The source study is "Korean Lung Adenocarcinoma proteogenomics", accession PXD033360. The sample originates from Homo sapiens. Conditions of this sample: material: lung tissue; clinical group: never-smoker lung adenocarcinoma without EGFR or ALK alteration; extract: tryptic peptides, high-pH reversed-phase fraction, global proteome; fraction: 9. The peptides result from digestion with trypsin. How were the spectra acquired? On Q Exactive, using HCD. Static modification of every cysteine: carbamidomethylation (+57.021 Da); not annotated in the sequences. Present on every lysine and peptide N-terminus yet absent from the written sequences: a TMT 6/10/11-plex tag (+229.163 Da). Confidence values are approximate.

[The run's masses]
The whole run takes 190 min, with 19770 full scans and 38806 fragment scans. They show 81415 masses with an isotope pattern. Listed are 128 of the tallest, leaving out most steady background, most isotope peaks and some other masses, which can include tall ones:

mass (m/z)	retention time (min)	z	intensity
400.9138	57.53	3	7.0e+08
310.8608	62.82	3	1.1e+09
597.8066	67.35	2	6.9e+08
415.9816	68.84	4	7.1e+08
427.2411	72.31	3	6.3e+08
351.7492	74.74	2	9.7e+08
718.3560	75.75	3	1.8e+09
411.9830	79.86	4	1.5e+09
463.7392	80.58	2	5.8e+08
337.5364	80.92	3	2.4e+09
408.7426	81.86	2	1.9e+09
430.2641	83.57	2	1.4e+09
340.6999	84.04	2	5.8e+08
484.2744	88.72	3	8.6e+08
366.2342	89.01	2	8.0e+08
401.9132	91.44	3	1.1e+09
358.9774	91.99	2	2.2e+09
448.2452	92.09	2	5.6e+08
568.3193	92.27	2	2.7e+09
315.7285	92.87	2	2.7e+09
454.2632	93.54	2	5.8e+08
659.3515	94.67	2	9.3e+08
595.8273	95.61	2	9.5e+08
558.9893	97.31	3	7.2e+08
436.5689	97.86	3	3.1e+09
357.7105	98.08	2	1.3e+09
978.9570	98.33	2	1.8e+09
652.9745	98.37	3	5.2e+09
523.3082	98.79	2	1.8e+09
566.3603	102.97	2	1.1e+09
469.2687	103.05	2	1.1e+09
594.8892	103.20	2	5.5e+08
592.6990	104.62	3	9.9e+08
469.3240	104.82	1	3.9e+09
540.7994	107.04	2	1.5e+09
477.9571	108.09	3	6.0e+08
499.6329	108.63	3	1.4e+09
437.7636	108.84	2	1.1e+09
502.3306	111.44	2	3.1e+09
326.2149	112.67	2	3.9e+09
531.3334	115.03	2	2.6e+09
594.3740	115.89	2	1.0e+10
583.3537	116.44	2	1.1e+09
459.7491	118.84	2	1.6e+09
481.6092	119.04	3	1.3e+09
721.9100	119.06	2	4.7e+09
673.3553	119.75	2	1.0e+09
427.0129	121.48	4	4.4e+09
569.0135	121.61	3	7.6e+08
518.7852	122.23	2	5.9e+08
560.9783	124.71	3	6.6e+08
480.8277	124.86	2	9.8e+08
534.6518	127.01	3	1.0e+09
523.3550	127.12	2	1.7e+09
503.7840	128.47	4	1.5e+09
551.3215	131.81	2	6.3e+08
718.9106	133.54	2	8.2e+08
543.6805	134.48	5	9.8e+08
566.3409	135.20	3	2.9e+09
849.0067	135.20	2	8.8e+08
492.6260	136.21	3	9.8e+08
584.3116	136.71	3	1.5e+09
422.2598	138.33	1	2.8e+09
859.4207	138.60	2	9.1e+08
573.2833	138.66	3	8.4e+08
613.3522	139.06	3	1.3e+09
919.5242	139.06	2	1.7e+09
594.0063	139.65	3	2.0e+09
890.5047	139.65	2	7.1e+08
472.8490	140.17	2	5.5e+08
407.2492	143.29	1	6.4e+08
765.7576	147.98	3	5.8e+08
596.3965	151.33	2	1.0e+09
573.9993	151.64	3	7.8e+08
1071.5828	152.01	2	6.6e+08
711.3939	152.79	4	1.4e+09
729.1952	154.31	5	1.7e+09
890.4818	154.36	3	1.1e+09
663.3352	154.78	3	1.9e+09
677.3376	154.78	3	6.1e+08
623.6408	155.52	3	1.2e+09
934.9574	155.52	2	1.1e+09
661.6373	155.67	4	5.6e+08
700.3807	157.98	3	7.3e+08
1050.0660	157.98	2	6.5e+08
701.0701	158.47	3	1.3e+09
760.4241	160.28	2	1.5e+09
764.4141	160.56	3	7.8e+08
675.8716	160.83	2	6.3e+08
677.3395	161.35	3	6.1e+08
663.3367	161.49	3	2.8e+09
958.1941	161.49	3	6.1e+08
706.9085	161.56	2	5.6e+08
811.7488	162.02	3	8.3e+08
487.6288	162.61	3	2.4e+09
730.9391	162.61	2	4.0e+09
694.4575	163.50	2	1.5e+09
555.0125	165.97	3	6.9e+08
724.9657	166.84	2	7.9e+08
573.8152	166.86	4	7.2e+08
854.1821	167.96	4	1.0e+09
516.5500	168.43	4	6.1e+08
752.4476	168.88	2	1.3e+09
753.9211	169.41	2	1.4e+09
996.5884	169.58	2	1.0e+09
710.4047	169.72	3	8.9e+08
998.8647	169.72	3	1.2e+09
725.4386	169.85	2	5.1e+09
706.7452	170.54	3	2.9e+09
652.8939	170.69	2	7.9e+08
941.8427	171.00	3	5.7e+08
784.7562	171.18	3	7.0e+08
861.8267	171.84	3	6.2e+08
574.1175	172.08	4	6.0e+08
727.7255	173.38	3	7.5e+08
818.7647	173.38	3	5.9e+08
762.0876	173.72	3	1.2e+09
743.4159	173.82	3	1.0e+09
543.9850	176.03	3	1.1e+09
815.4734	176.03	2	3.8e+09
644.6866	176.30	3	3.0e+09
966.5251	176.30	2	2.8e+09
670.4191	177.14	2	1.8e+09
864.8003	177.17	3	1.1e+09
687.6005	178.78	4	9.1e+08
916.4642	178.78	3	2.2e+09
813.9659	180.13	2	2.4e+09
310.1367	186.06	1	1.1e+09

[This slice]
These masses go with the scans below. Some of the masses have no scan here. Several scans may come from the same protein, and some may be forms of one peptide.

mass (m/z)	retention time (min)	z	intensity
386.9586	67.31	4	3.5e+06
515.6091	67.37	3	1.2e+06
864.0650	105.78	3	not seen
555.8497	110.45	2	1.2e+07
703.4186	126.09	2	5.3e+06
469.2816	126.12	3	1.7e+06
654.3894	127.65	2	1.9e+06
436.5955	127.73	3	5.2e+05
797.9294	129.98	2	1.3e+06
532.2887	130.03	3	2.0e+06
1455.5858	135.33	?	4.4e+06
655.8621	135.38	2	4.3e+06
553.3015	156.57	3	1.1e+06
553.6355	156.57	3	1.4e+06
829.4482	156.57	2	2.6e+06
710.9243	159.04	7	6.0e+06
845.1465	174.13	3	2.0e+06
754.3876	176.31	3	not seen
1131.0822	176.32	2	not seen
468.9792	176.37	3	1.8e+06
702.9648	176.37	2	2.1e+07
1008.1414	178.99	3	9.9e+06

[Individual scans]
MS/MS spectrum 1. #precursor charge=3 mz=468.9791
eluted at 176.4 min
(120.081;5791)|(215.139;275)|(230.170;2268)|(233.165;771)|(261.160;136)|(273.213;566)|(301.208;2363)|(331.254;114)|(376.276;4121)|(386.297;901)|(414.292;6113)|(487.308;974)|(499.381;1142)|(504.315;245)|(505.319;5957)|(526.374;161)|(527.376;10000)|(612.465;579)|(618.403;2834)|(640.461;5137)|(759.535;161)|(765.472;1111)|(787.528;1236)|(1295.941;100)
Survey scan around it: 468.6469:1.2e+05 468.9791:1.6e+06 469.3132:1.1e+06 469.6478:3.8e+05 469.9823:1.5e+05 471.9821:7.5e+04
Possible sequences:
  ALLIFLEK (prob. 0.99)
Annotated peaks:
y1 +K	376.276
y2 +E	505.319
y3 +L	618.403
y4 +F	765.472
b1 +A	301.208
b2 +L	414.292
b3 +L	527.376
b4 +I	640.461
b5 +F	787.528
y2-H2O	487.308
a1	273.213
a2	386.297
a3	499.381
a4	612.465
a5	759.535
internal IF-CO	233.165
internal IF	261.160
immonium F	120.081
cleaved tag	230.170

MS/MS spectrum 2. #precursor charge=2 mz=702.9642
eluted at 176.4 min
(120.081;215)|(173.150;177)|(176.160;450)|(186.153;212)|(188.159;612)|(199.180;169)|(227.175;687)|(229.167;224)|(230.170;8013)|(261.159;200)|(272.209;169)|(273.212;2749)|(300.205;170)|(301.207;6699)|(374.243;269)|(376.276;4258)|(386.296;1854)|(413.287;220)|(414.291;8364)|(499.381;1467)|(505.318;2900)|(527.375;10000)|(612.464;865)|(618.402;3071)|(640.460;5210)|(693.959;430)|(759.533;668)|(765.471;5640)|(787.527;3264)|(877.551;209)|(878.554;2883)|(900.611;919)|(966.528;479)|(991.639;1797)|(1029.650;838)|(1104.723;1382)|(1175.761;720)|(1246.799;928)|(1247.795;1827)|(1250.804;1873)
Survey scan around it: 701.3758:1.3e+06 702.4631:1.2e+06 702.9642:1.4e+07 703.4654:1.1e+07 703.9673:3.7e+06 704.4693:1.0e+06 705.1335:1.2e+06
The same neutral mass as scan 1, in a different charge state and at about the same time. The peaks in common include that scan's b2, b3, b4, b5, y1, y2, y3 and y4.
Possible sequences:
  ALLIFLEK (prob. 0.99)
Annotated peaks:
y1 +K	376.276
y2 +E	505.318
y3 +L	618.402
y4 +F	765.471
y5 +I	878.554
y6 +L	991.639
y7 +L	1104.723
b1 +A	301.207
b2 +L	414.291
b3 +L	527.375
b4 +I	640.460
b5 +F	787.527
b6 +L	900.611
b7 +E	1029.650
a1	273.212
a2	386.296
a3	499.381
a4	612.464
a5	759.533
precursor-H2O²⁺	693.959
internal LL-CO	199.180
internal LL	227.175
internal IF	261.159
internal LIF	374.243
immonium F	120.081
cleaved tag	230.170

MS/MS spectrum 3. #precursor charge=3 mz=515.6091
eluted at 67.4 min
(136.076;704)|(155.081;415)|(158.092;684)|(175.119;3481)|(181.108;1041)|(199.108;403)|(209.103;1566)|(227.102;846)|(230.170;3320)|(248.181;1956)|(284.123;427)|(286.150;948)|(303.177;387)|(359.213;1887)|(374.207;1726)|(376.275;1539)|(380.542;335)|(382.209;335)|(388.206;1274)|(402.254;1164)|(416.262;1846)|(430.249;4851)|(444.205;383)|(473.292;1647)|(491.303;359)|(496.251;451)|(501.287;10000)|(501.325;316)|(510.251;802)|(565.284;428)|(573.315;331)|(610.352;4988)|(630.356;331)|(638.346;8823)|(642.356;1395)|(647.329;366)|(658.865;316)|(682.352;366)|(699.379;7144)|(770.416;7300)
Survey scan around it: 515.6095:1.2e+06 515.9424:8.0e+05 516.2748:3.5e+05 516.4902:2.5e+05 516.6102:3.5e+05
Possible sequences:
  EAAHHAGPELQR (prob. 0.99)
Annotated peaks:
y1 +R	175.119
y2 +Q	303.177
y3 +L	416.262
y5 +PE	642.356
y6 +G	699.379
y7 +A	770.416
b1 +E	359.213
b2 +A	430.249
b3 +A	501.287
b4 +H	638.346
b5²⁺ +H	388.206
b9²⁺	565.284
y1-NH3	158.092
y2-NH3	286.150
y6-NH3	682.352
a2	402.254
a3	473.292
a4	610.352
internal GP	155.081
internal AH-CO	181.108
internal PE-CO	199.108
internal AH	209.103
internal PE	227.102
internal GPE	284.123
cleaved tag	230.170

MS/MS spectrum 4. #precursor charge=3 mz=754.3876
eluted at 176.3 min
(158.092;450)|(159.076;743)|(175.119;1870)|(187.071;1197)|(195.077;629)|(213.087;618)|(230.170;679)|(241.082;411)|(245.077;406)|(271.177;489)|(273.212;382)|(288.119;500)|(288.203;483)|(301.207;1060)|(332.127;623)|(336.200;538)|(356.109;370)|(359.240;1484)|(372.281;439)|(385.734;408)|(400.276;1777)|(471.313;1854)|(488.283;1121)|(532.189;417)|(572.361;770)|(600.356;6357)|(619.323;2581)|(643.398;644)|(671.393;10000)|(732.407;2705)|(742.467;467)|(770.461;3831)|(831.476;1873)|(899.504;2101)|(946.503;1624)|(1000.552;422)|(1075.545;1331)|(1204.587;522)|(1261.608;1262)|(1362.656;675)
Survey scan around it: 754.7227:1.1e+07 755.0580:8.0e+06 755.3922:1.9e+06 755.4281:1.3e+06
Possible sequences:
  AVAEAVETGEEDVIMEALR (prob. 0.99)
Annotated peaks:
y1 +R	175.119
y2 +L	288.203
y3 +A	359.240
y4 +E	488.283
y5 +M	619.323
y6 +I	732.407
y7 +V	831.476
y8 +D	946.503
y9 +E	1075.545
y10 +E	1204.587
y11 +G	1261.608
y12 +T	1362.656
b1 +A	301.207
b2 +V	400.276
b3 +A	471.313
b4 +E	600.356
b5 +A	671.393
b6 +V	770.461
b7 +E	899.504
b8 +T	1000.552
y1-NH3	158.092
y2-NH3	271.177
a1	273.212
a2	372.281
a4	572.361
a5	643.398
a6	742.467
internal TG	159.076
internal GE	187.071
internal ED	245.077
internal ETG	288.119
internal MEA	332.127
cleaved tag	230.170

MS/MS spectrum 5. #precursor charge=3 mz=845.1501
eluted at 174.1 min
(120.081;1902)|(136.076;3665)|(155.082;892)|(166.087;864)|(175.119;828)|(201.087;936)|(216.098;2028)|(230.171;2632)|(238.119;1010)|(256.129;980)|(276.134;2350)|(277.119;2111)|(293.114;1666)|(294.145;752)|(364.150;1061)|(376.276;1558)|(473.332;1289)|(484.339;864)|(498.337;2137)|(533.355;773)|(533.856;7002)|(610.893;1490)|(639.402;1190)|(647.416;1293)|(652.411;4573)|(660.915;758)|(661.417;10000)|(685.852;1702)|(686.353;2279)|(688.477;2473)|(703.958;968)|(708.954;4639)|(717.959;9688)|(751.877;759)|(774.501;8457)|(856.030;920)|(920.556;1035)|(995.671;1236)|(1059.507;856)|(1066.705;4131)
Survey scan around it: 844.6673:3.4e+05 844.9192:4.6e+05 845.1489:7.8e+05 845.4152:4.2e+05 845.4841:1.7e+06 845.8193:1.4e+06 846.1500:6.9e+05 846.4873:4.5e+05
Possible sequences:
  TKPPLAPGTILYEAELSQF (prob. 0.99)
Annotated peaks:
y1 +F	166.087
y2 +Q	294.145
b2 +TK	688.477
b5 +PPL	995.671
b5²⁺	498.337
b6 +A	1066.705
b6²⁺	533.856
b8²⁺ +PG	610.893
b9²⁺ +T	661.417
b10²⁺ +I	717.959
b11²⁺ +L	774.501
b12²⁺ +Y	856.030
b13²⁺ +E	920.556
y2-H2O	276.134
y2-NH3	277.119
y3-NH3	364.150
b9-H2O²⁺	652.411
b10-H2O²⁺	708.954
internal PG	155.082
internal EA	201.087
internal SQ	216.098
internal PGT-H2O	238.119
internal PGT	256.129
internal YE	293.114
immonium F	120.081
immonium Y	136.076
cleaved tag	230.171

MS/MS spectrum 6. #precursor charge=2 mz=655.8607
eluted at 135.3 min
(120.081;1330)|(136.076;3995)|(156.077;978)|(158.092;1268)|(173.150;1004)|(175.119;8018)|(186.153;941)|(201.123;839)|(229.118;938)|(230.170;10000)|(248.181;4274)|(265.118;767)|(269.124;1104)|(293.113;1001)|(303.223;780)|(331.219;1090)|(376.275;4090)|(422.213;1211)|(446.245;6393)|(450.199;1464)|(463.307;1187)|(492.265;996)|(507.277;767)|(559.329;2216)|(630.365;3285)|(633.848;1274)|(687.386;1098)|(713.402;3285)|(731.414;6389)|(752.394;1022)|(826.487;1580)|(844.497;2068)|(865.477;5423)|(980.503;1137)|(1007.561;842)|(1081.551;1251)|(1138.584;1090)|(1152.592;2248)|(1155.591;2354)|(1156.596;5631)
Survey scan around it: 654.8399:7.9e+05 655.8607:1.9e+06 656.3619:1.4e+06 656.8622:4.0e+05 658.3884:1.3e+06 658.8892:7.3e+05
Possible sequences:
  TDLATIYER (prob. 0.99)
Annotated peaks:
y1 +R	175.119
y6	752.394
y7 +L	865.477
y8 +D	980.503
b1 +T	331.219
b2 +D	446.245
b3 +L	559.329
b4 +A	630.365
b5 +T	731.414
b6 +I	844.497
b7 +Y	1007.561
y1-NH3	158.092
y3-NH3	450.199
b5-H2O	713.402
b6-H2O	826.487
a1	303.223
internal DL-CO	201.123
internal DL	229.118
internal YE-CO	265.118
internal YE	293.113
immonium Y	136.076
cleaved tag	230.170

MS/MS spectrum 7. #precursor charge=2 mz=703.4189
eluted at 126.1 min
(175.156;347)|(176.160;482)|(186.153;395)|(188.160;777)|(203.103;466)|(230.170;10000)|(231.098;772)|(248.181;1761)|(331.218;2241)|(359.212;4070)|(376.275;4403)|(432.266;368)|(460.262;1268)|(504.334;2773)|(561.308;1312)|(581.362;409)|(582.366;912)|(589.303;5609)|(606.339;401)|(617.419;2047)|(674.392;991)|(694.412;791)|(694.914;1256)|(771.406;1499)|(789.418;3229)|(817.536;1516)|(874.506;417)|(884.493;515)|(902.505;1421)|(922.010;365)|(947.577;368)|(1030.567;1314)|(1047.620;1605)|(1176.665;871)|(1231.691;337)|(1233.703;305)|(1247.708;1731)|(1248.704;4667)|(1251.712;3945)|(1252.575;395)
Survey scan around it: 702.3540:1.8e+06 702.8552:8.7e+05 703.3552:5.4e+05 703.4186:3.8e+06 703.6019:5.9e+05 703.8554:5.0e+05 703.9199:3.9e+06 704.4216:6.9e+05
Possible sequences:
  ETELSLQK (prob. 0.99)
Annotated peaks:
y1 +K	376.275
y2 +Q	504.334
y3 +L	617.419
y5 +LS	817.536
y7 +TE	1047.620
b1 +E	359.212
b2 +T	460.262
b3 +E	589.303
b5 +LS	789.418
b6 +L	902.505
b7 +Q	1030.567
b5-H2O	771.406
b6-H2O	884.493
a1	331.218
a2	432.266
a3	561.308
a6	874.506
precursor-H2O²⁺	694.412
internal TE-CO	203.103
internal TE	231.098
cleaved tag	230.170
precursor-H2O²⁺ 13C	694.914

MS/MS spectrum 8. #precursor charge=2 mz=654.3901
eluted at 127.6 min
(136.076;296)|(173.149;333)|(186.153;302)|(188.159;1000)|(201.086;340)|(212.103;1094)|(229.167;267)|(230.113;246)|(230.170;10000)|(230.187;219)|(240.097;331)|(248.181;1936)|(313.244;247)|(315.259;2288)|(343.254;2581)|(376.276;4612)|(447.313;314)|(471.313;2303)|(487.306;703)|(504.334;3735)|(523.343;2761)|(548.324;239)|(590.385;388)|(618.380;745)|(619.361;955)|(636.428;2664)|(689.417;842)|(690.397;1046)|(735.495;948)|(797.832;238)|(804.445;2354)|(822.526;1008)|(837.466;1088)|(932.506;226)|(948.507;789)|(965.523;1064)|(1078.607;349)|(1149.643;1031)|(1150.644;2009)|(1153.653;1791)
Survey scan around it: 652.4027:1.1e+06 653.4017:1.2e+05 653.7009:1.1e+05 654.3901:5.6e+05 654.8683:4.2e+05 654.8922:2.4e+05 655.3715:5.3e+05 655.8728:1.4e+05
Possible sequences:
  IQFADQK (prob. 0.99)
Annotated peaks:
y1 +K	376.276
y2 +Q	504.334
y3 +D	619.361
y4 +A	690.397
y5 +F	837.466
y6 +Q	965.523
b1 +I	343.254
b2 +Q	471.313
b3 +F	618.380
b4 +A	689.417
b5 +D	804.445
b6 +Q	932.506
y2-NH3	487.306
y6-NH3	948.507
a1	315.259
a3	590.385
cleaved tag	230.170

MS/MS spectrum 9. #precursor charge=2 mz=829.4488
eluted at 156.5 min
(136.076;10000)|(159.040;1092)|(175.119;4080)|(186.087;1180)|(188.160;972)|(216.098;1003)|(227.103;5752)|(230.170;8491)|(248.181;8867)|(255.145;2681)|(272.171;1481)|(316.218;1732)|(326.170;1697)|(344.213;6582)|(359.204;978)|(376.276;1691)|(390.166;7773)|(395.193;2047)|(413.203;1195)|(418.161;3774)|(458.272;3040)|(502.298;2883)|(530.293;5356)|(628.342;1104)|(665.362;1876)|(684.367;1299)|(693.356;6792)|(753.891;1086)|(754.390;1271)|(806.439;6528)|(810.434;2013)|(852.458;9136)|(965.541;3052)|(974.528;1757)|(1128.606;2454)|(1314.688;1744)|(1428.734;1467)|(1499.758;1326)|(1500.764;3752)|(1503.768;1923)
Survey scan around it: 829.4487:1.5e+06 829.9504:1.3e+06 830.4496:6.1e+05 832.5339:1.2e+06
Possible sequences:
  NWYLPAPEVSPR (prob. 0.99)
Annotated peaks:
y1 +R	175.119
y2 +P	272.171
y3 +S	359.204
y4 +V	458.272
y6 +PE	684.367
y8 +PA	852.458
y9 +L	965.541
y10 +Y	1128.606
y11 +W	1314.688
b1 +N	344.213
b2 +W	530.293
b3 +Y	693.356
b4 +L	806.439
b6 +PA	974.528
y2-NH3	255.145
a1	316.218
a2	502.298
a3	665.362
internal PE	227.103
internal PEV	326.170
internal PAPE	395.193
internal PEVS	413.203
immonium Y	136.076
cleaved tag	230.170

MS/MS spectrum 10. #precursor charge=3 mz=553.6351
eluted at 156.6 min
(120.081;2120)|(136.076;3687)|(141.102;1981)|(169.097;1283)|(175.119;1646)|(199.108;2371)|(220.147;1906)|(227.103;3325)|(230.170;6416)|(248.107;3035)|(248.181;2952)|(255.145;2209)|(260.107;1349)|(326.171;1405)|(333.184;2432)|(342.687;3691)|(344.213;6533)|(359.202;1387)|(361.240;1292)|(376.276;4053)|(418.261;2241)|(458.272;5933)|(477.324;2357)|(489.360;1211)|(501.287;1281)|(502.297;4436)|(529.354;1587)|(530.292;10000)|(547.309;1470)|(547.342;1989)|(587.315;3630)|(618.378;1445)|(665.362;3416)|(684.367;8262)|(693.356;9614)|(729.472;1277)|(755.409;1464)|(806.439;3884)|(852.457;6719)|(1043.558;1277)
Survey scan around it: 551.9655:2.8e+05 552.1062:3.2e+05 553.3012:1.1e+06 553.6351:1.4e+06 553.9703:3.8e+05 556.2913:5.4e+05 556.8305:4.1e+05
Possible sequences:
  NWYLPAPEVSPR selected as M+1 (prob. 0.99)
Annotated peaks:
y1 +R	175.119
y3 +SP	359.202
y4 +V	458.272
y5 +E	587.315
y6 +P	684.367
y6²⁺	342.687
y7 +A	755.409
y8 +P	852.457
b1 +N	344.213
b2 +W	530.292
b3 +Y	693.356
b4 +L	806.439
y2-NH3	255.145
a2	502.297
a3	665.362
internal PA-CO	141.102
internal PA	169.097
internal PE-CO	199.108
internal PE	227.103
internal PEV	326.171
immonium Y	136.076
cleaved tag	230.170

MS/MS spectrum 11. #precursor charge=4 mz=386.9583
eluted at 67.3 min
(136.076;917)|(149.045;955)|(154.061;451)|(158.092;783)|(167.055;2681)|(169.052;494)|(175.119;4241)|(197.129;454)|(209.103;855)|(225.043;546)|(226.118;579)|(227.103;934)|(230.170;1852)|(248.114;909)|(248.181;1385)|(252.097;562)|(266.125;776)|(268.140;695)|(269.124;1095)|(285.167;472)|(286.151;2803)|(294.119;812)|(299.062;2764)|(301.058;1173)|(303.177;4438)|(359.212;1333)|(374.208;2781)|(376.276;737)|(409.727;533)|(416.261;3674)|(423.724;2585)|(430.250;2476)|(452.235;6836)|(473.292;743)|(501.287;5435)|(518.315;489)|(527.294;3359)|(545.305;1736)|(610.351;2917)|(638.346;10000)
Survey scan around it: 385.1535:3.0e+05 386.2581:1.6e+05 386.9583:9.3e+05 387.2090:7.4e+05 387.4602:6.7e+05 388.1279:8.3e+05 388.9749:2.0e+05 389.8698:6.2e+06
Same neutral mass as scan 3, in a different charge state and at about the same time. Shared peaks include that scan's b1, b2, b3, b4, y1, y2 and y3.
Possible sequences:
  EAAHHAGPELQR (prob. 0.99)
Annotated peaks:
y1 +R	175.119
y2 +Q	303.177
y3 +L	416.261
y4 +E	545.305
b1 +E	359.212
b2 +A	430.250
b3 +A	501.287
b4 +H	638.346
b6²⁺ +HA	423.724
b7²⁺ +G	452.235
y1-NH3	158.092
y2-H2O	285.167
y2-NH3	286.151
y4-H2O	527.294
a3	473.292
a4	610.351
internal AH	209.103
internal AGP	226.118
internal PE	227.103
internal HAG	266.125
cleaved tag	230.170

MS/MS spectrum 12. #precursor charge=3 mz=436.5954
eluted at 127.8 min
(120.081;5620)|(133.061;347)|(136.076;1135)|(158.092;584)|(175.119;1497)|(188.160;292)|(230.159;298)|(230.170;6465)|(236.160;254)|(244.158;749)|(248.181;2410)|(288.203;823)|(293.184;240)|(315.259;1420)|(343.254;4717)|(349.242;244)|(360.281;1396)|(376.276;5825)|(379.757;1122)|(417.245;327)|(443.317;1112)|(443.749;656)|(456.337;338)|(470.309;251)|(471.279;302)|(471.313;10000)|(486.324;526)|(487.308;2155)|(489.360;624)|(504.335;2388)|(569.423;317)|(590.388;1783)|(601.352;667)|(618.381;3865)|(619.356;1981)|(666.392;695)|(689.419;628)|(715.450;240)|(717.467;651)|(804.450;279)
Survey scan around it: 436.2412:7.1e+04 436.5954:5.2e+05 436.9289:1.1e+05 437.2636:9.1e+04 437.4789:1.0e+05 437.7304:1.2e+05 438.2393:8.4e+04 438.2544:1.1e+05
Same neutral mass as scan 8, in a different charge state and at about the same time. Recurring here: scan 8's b1, b2, b3, b4, b5, y1, y2 and y3.
Possible sequences:
  IQFADQK (prob. 0.99)
Annotated peaks:
y1 +K	376.276
y2 +Q	504.335
y3 +D	619.356
b1 +I	343.254
b2 +Q	471.313
b3 +F	618.381
b4 +A	689.419
b5 +D	804.450
y2-H2O	486.324
y2-NH3	487.308
y2-NH3²⁺	244.158
b3-NH3	601.352
a1	315.259
a2	443.317
a3	590.388
immonium F	120.081
cleaved tag	230.170

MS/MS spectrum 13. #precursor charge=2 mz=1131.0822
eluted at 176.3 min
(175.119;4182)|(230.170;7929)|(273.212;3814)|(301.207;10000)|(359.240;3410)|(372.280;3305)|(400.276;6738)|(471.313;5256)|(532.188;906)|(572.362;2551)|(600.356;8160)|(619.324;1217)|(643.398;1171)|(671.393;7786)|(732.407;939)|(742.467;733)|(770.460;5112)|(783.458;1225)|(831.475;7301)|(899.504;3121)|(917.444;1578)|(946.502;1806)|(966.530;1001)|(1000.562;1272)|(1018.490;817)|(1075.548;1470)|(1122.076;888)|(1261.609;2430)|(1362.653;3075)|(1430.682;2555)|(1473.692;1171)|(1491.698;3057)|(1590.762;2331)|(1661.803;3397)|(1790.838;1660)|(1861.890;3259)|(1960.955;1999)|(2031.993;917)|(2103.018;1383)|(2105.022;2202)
Same neutral mass as scan 4, in a different charge state and at about the same time. The peaks in common include scan 4's y3, y5, y6, y7, y8, y9, y11 and y12.
Possible sequences:
  AVAEAVETGEEDVIMEALR (prob. 0.99)
Annotated peaks:
y1 +R	175.119
y3 +AL	359.240
y5 +ME	619.324
y6 +I	732.407
y7 +V	831.475
y8 +D	946.502
y9 +E	1075.548
y11 +GE	1261.609
y12 +T	1362.653
y13 +E	1491.698
y14 +V	1590.762
y15 +A	1661.803
y16 +E	1790.838
y17 +A	1861.890
y18 +V	1960.955
b1 +A	301.207
b2 +V	400.276
b3 +A	471.313
b4 +E	600.356
b5 +A	671.393
b6 +V	770.460
b7 +E	899.504
b12	1430.682
y13-H2O	1473.692
a1	273.212
a2	372.280
a4	572.362
a5	643.398
a6	742.467
precursor-H2O²⁺	1122.076
cleaved tag	230.170

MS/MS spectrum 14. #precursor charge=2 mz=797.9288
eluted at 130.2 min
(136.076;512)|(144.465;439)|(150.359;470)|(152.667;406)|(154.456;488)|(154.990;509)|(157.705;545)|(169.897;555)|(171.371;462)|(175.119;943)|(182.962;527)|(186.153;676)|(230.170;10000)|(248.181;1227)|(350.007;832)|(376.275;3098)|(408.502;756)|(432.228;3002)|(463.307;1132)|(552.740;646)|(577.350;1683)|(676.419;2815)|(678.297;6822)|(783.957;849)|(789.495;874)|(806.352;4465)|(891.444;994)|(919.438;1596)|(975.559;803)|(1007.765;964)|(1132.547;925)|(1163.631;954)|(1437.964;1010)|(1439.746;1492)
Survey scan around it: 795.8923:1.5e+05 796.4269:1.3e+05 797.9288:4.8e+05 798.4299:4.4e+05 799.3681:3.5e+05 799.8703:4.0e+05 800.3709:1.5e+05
Possible sequences:
  SDMDQIVNSK (prob. 0.99)
Annotated peaks:
y1 +K	376.275
y2 +S	463.307
y3 +N	577.350
y4 +V	676.419
y5 +I	789.495
y8 +MDQ	1163.631
b2 +SD	432.228
b4 +MD	678.297
b5 +Q	806.352
b6 +I	919.438
b8 +VN	1132.547
a6	891.444
cleaved tag	230.170

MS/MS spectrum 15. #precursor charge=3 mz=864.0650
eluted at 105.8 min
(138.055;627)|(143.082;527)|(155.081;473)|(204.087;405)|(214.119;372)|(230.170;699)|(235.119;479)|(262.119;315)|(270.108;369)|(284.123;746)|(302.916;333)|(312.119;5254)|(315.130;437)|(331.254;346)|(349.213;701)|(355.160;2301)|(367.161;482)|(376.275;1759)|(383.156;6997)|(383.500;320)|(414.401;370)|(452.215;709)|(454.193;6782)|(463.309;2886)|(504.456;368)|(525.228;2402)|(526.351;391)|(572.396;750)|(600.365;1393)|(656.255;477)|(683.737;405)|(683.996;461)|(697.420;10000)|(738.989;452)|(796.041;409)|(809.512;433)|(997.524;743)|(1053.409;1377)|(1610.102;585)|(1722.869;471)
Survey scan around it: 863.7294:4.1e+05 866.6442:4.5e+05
Possible sequences: unassigned

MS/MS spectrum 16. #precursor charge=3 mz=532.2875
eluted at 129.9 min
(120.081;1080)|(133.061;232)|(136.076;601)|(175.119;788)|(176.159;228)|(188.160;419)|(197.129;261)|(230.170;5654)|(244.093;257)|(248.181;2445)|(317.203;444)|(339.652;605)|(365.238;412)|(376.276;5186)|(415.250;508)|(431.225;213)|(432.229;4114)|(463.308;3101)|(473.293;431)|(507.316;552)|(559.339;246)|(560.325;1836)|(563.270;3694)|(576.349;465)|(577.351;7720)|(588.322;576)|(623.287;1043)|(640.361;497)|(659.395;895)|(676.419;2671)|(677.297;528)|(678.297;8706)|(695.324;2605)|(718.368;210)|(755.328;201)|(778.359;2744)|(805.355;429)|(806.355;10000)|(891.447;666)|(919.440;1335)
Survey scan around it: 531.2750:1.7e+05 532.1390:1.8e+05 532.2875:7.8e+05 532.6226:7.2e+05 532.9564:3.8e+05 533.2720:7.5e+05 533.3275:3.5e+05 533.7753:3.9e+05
The same neutral mass as scan 14, in a different charge state and at about the same time. The peaks in common include that scan's b2, b4, b5, b6, y1, y2, y3 and y4.
Possible sequences:
  SDMDQIVNSK (prob. 0.99)
Annotated peaks:
y1 +K	376.276
y2 +S	463.308
y3 +N	577.351
y4 +V	676.419
b1 +S	317.203
b2 +D	432.229
b3 +M	563.270
b4 +D	678.297
b5 +Q	806.355
b6 +I	919.440
y3-H2O	559.339
y3-NH3	560.325
y4-NH3	659.395
a5	778.359
a6	891.447
internal DQ	244.093
cleaved tag	230.170

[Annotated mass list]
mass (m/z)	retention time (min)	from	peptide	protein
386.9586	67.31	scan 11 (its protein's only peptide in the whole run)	EAAHHAGPELQR	SLC4A7 (rests on one peptide)
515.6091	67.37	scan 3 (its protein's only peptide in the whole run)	EAAHHAGPELQR	SLC4A7 (rests on one peptide)
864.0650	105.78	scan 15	unlabelled	-
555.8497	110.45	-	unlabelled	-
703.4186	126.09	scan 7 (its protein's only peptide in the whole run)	ETELSLQK	TRIM29 (rests on one peptide)
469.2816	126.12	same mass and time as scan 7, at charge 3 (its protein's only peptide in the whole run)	ETELSLQK	TRIM29 (rests on one peptide)
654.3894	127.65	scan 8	IQFADQK	AHCYL2
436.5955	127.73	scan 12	IQFADQK	AHCYL2
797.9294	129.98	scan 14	SDMDQIVNSK	NIBAN1
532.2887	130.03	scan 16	SDMDQIVNSK	NIBAN1
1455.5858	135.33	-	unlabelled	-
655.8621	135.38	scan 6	TDLATIYER	ATP6V1B1 (or a close relative)
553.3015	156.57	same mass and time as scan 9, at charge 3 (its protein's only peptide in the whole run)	NWYLPAPEVSPR	ERMP1 (rests on one peptide)
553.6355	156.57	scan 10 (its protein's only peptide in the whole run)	NWYLPAPEVSPR selected as M+1	ERMP1 (rests on one peptide)
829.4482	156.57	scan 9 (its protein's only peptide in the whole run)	NWYLPAPEVSPR	ERMP1 (rests on one peptide)
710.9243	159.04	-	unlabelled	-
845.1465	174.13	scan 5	TKPPLAPGTILYEAELSQF	NIBAN1
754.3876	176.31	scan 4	AVAEAVETGEEDVIMEALR	RIC8A
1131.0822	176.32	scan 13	AVAEAVETGEEDVIMEALR	RIC8A
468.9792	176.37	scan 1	ALLIFLEK	RIC8A
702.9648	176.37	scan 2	ALLIFLEK	RIC8A
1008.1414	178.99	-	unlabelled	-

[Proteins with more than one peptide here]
- Scans 1, 2, 4 and 13: 2 peptides of Chaperone Ric-8A (RIC8A, Q9NPQ8). These scans cover residues 5-23 and 312-319 of its 531 residues.
- Scans 5, 14 and 16: 2 peptides of Protein Niban 1 (NIBAN1, Q9BZQ8). These scans cover residues 61-79 and 311-320 of its 928 residues.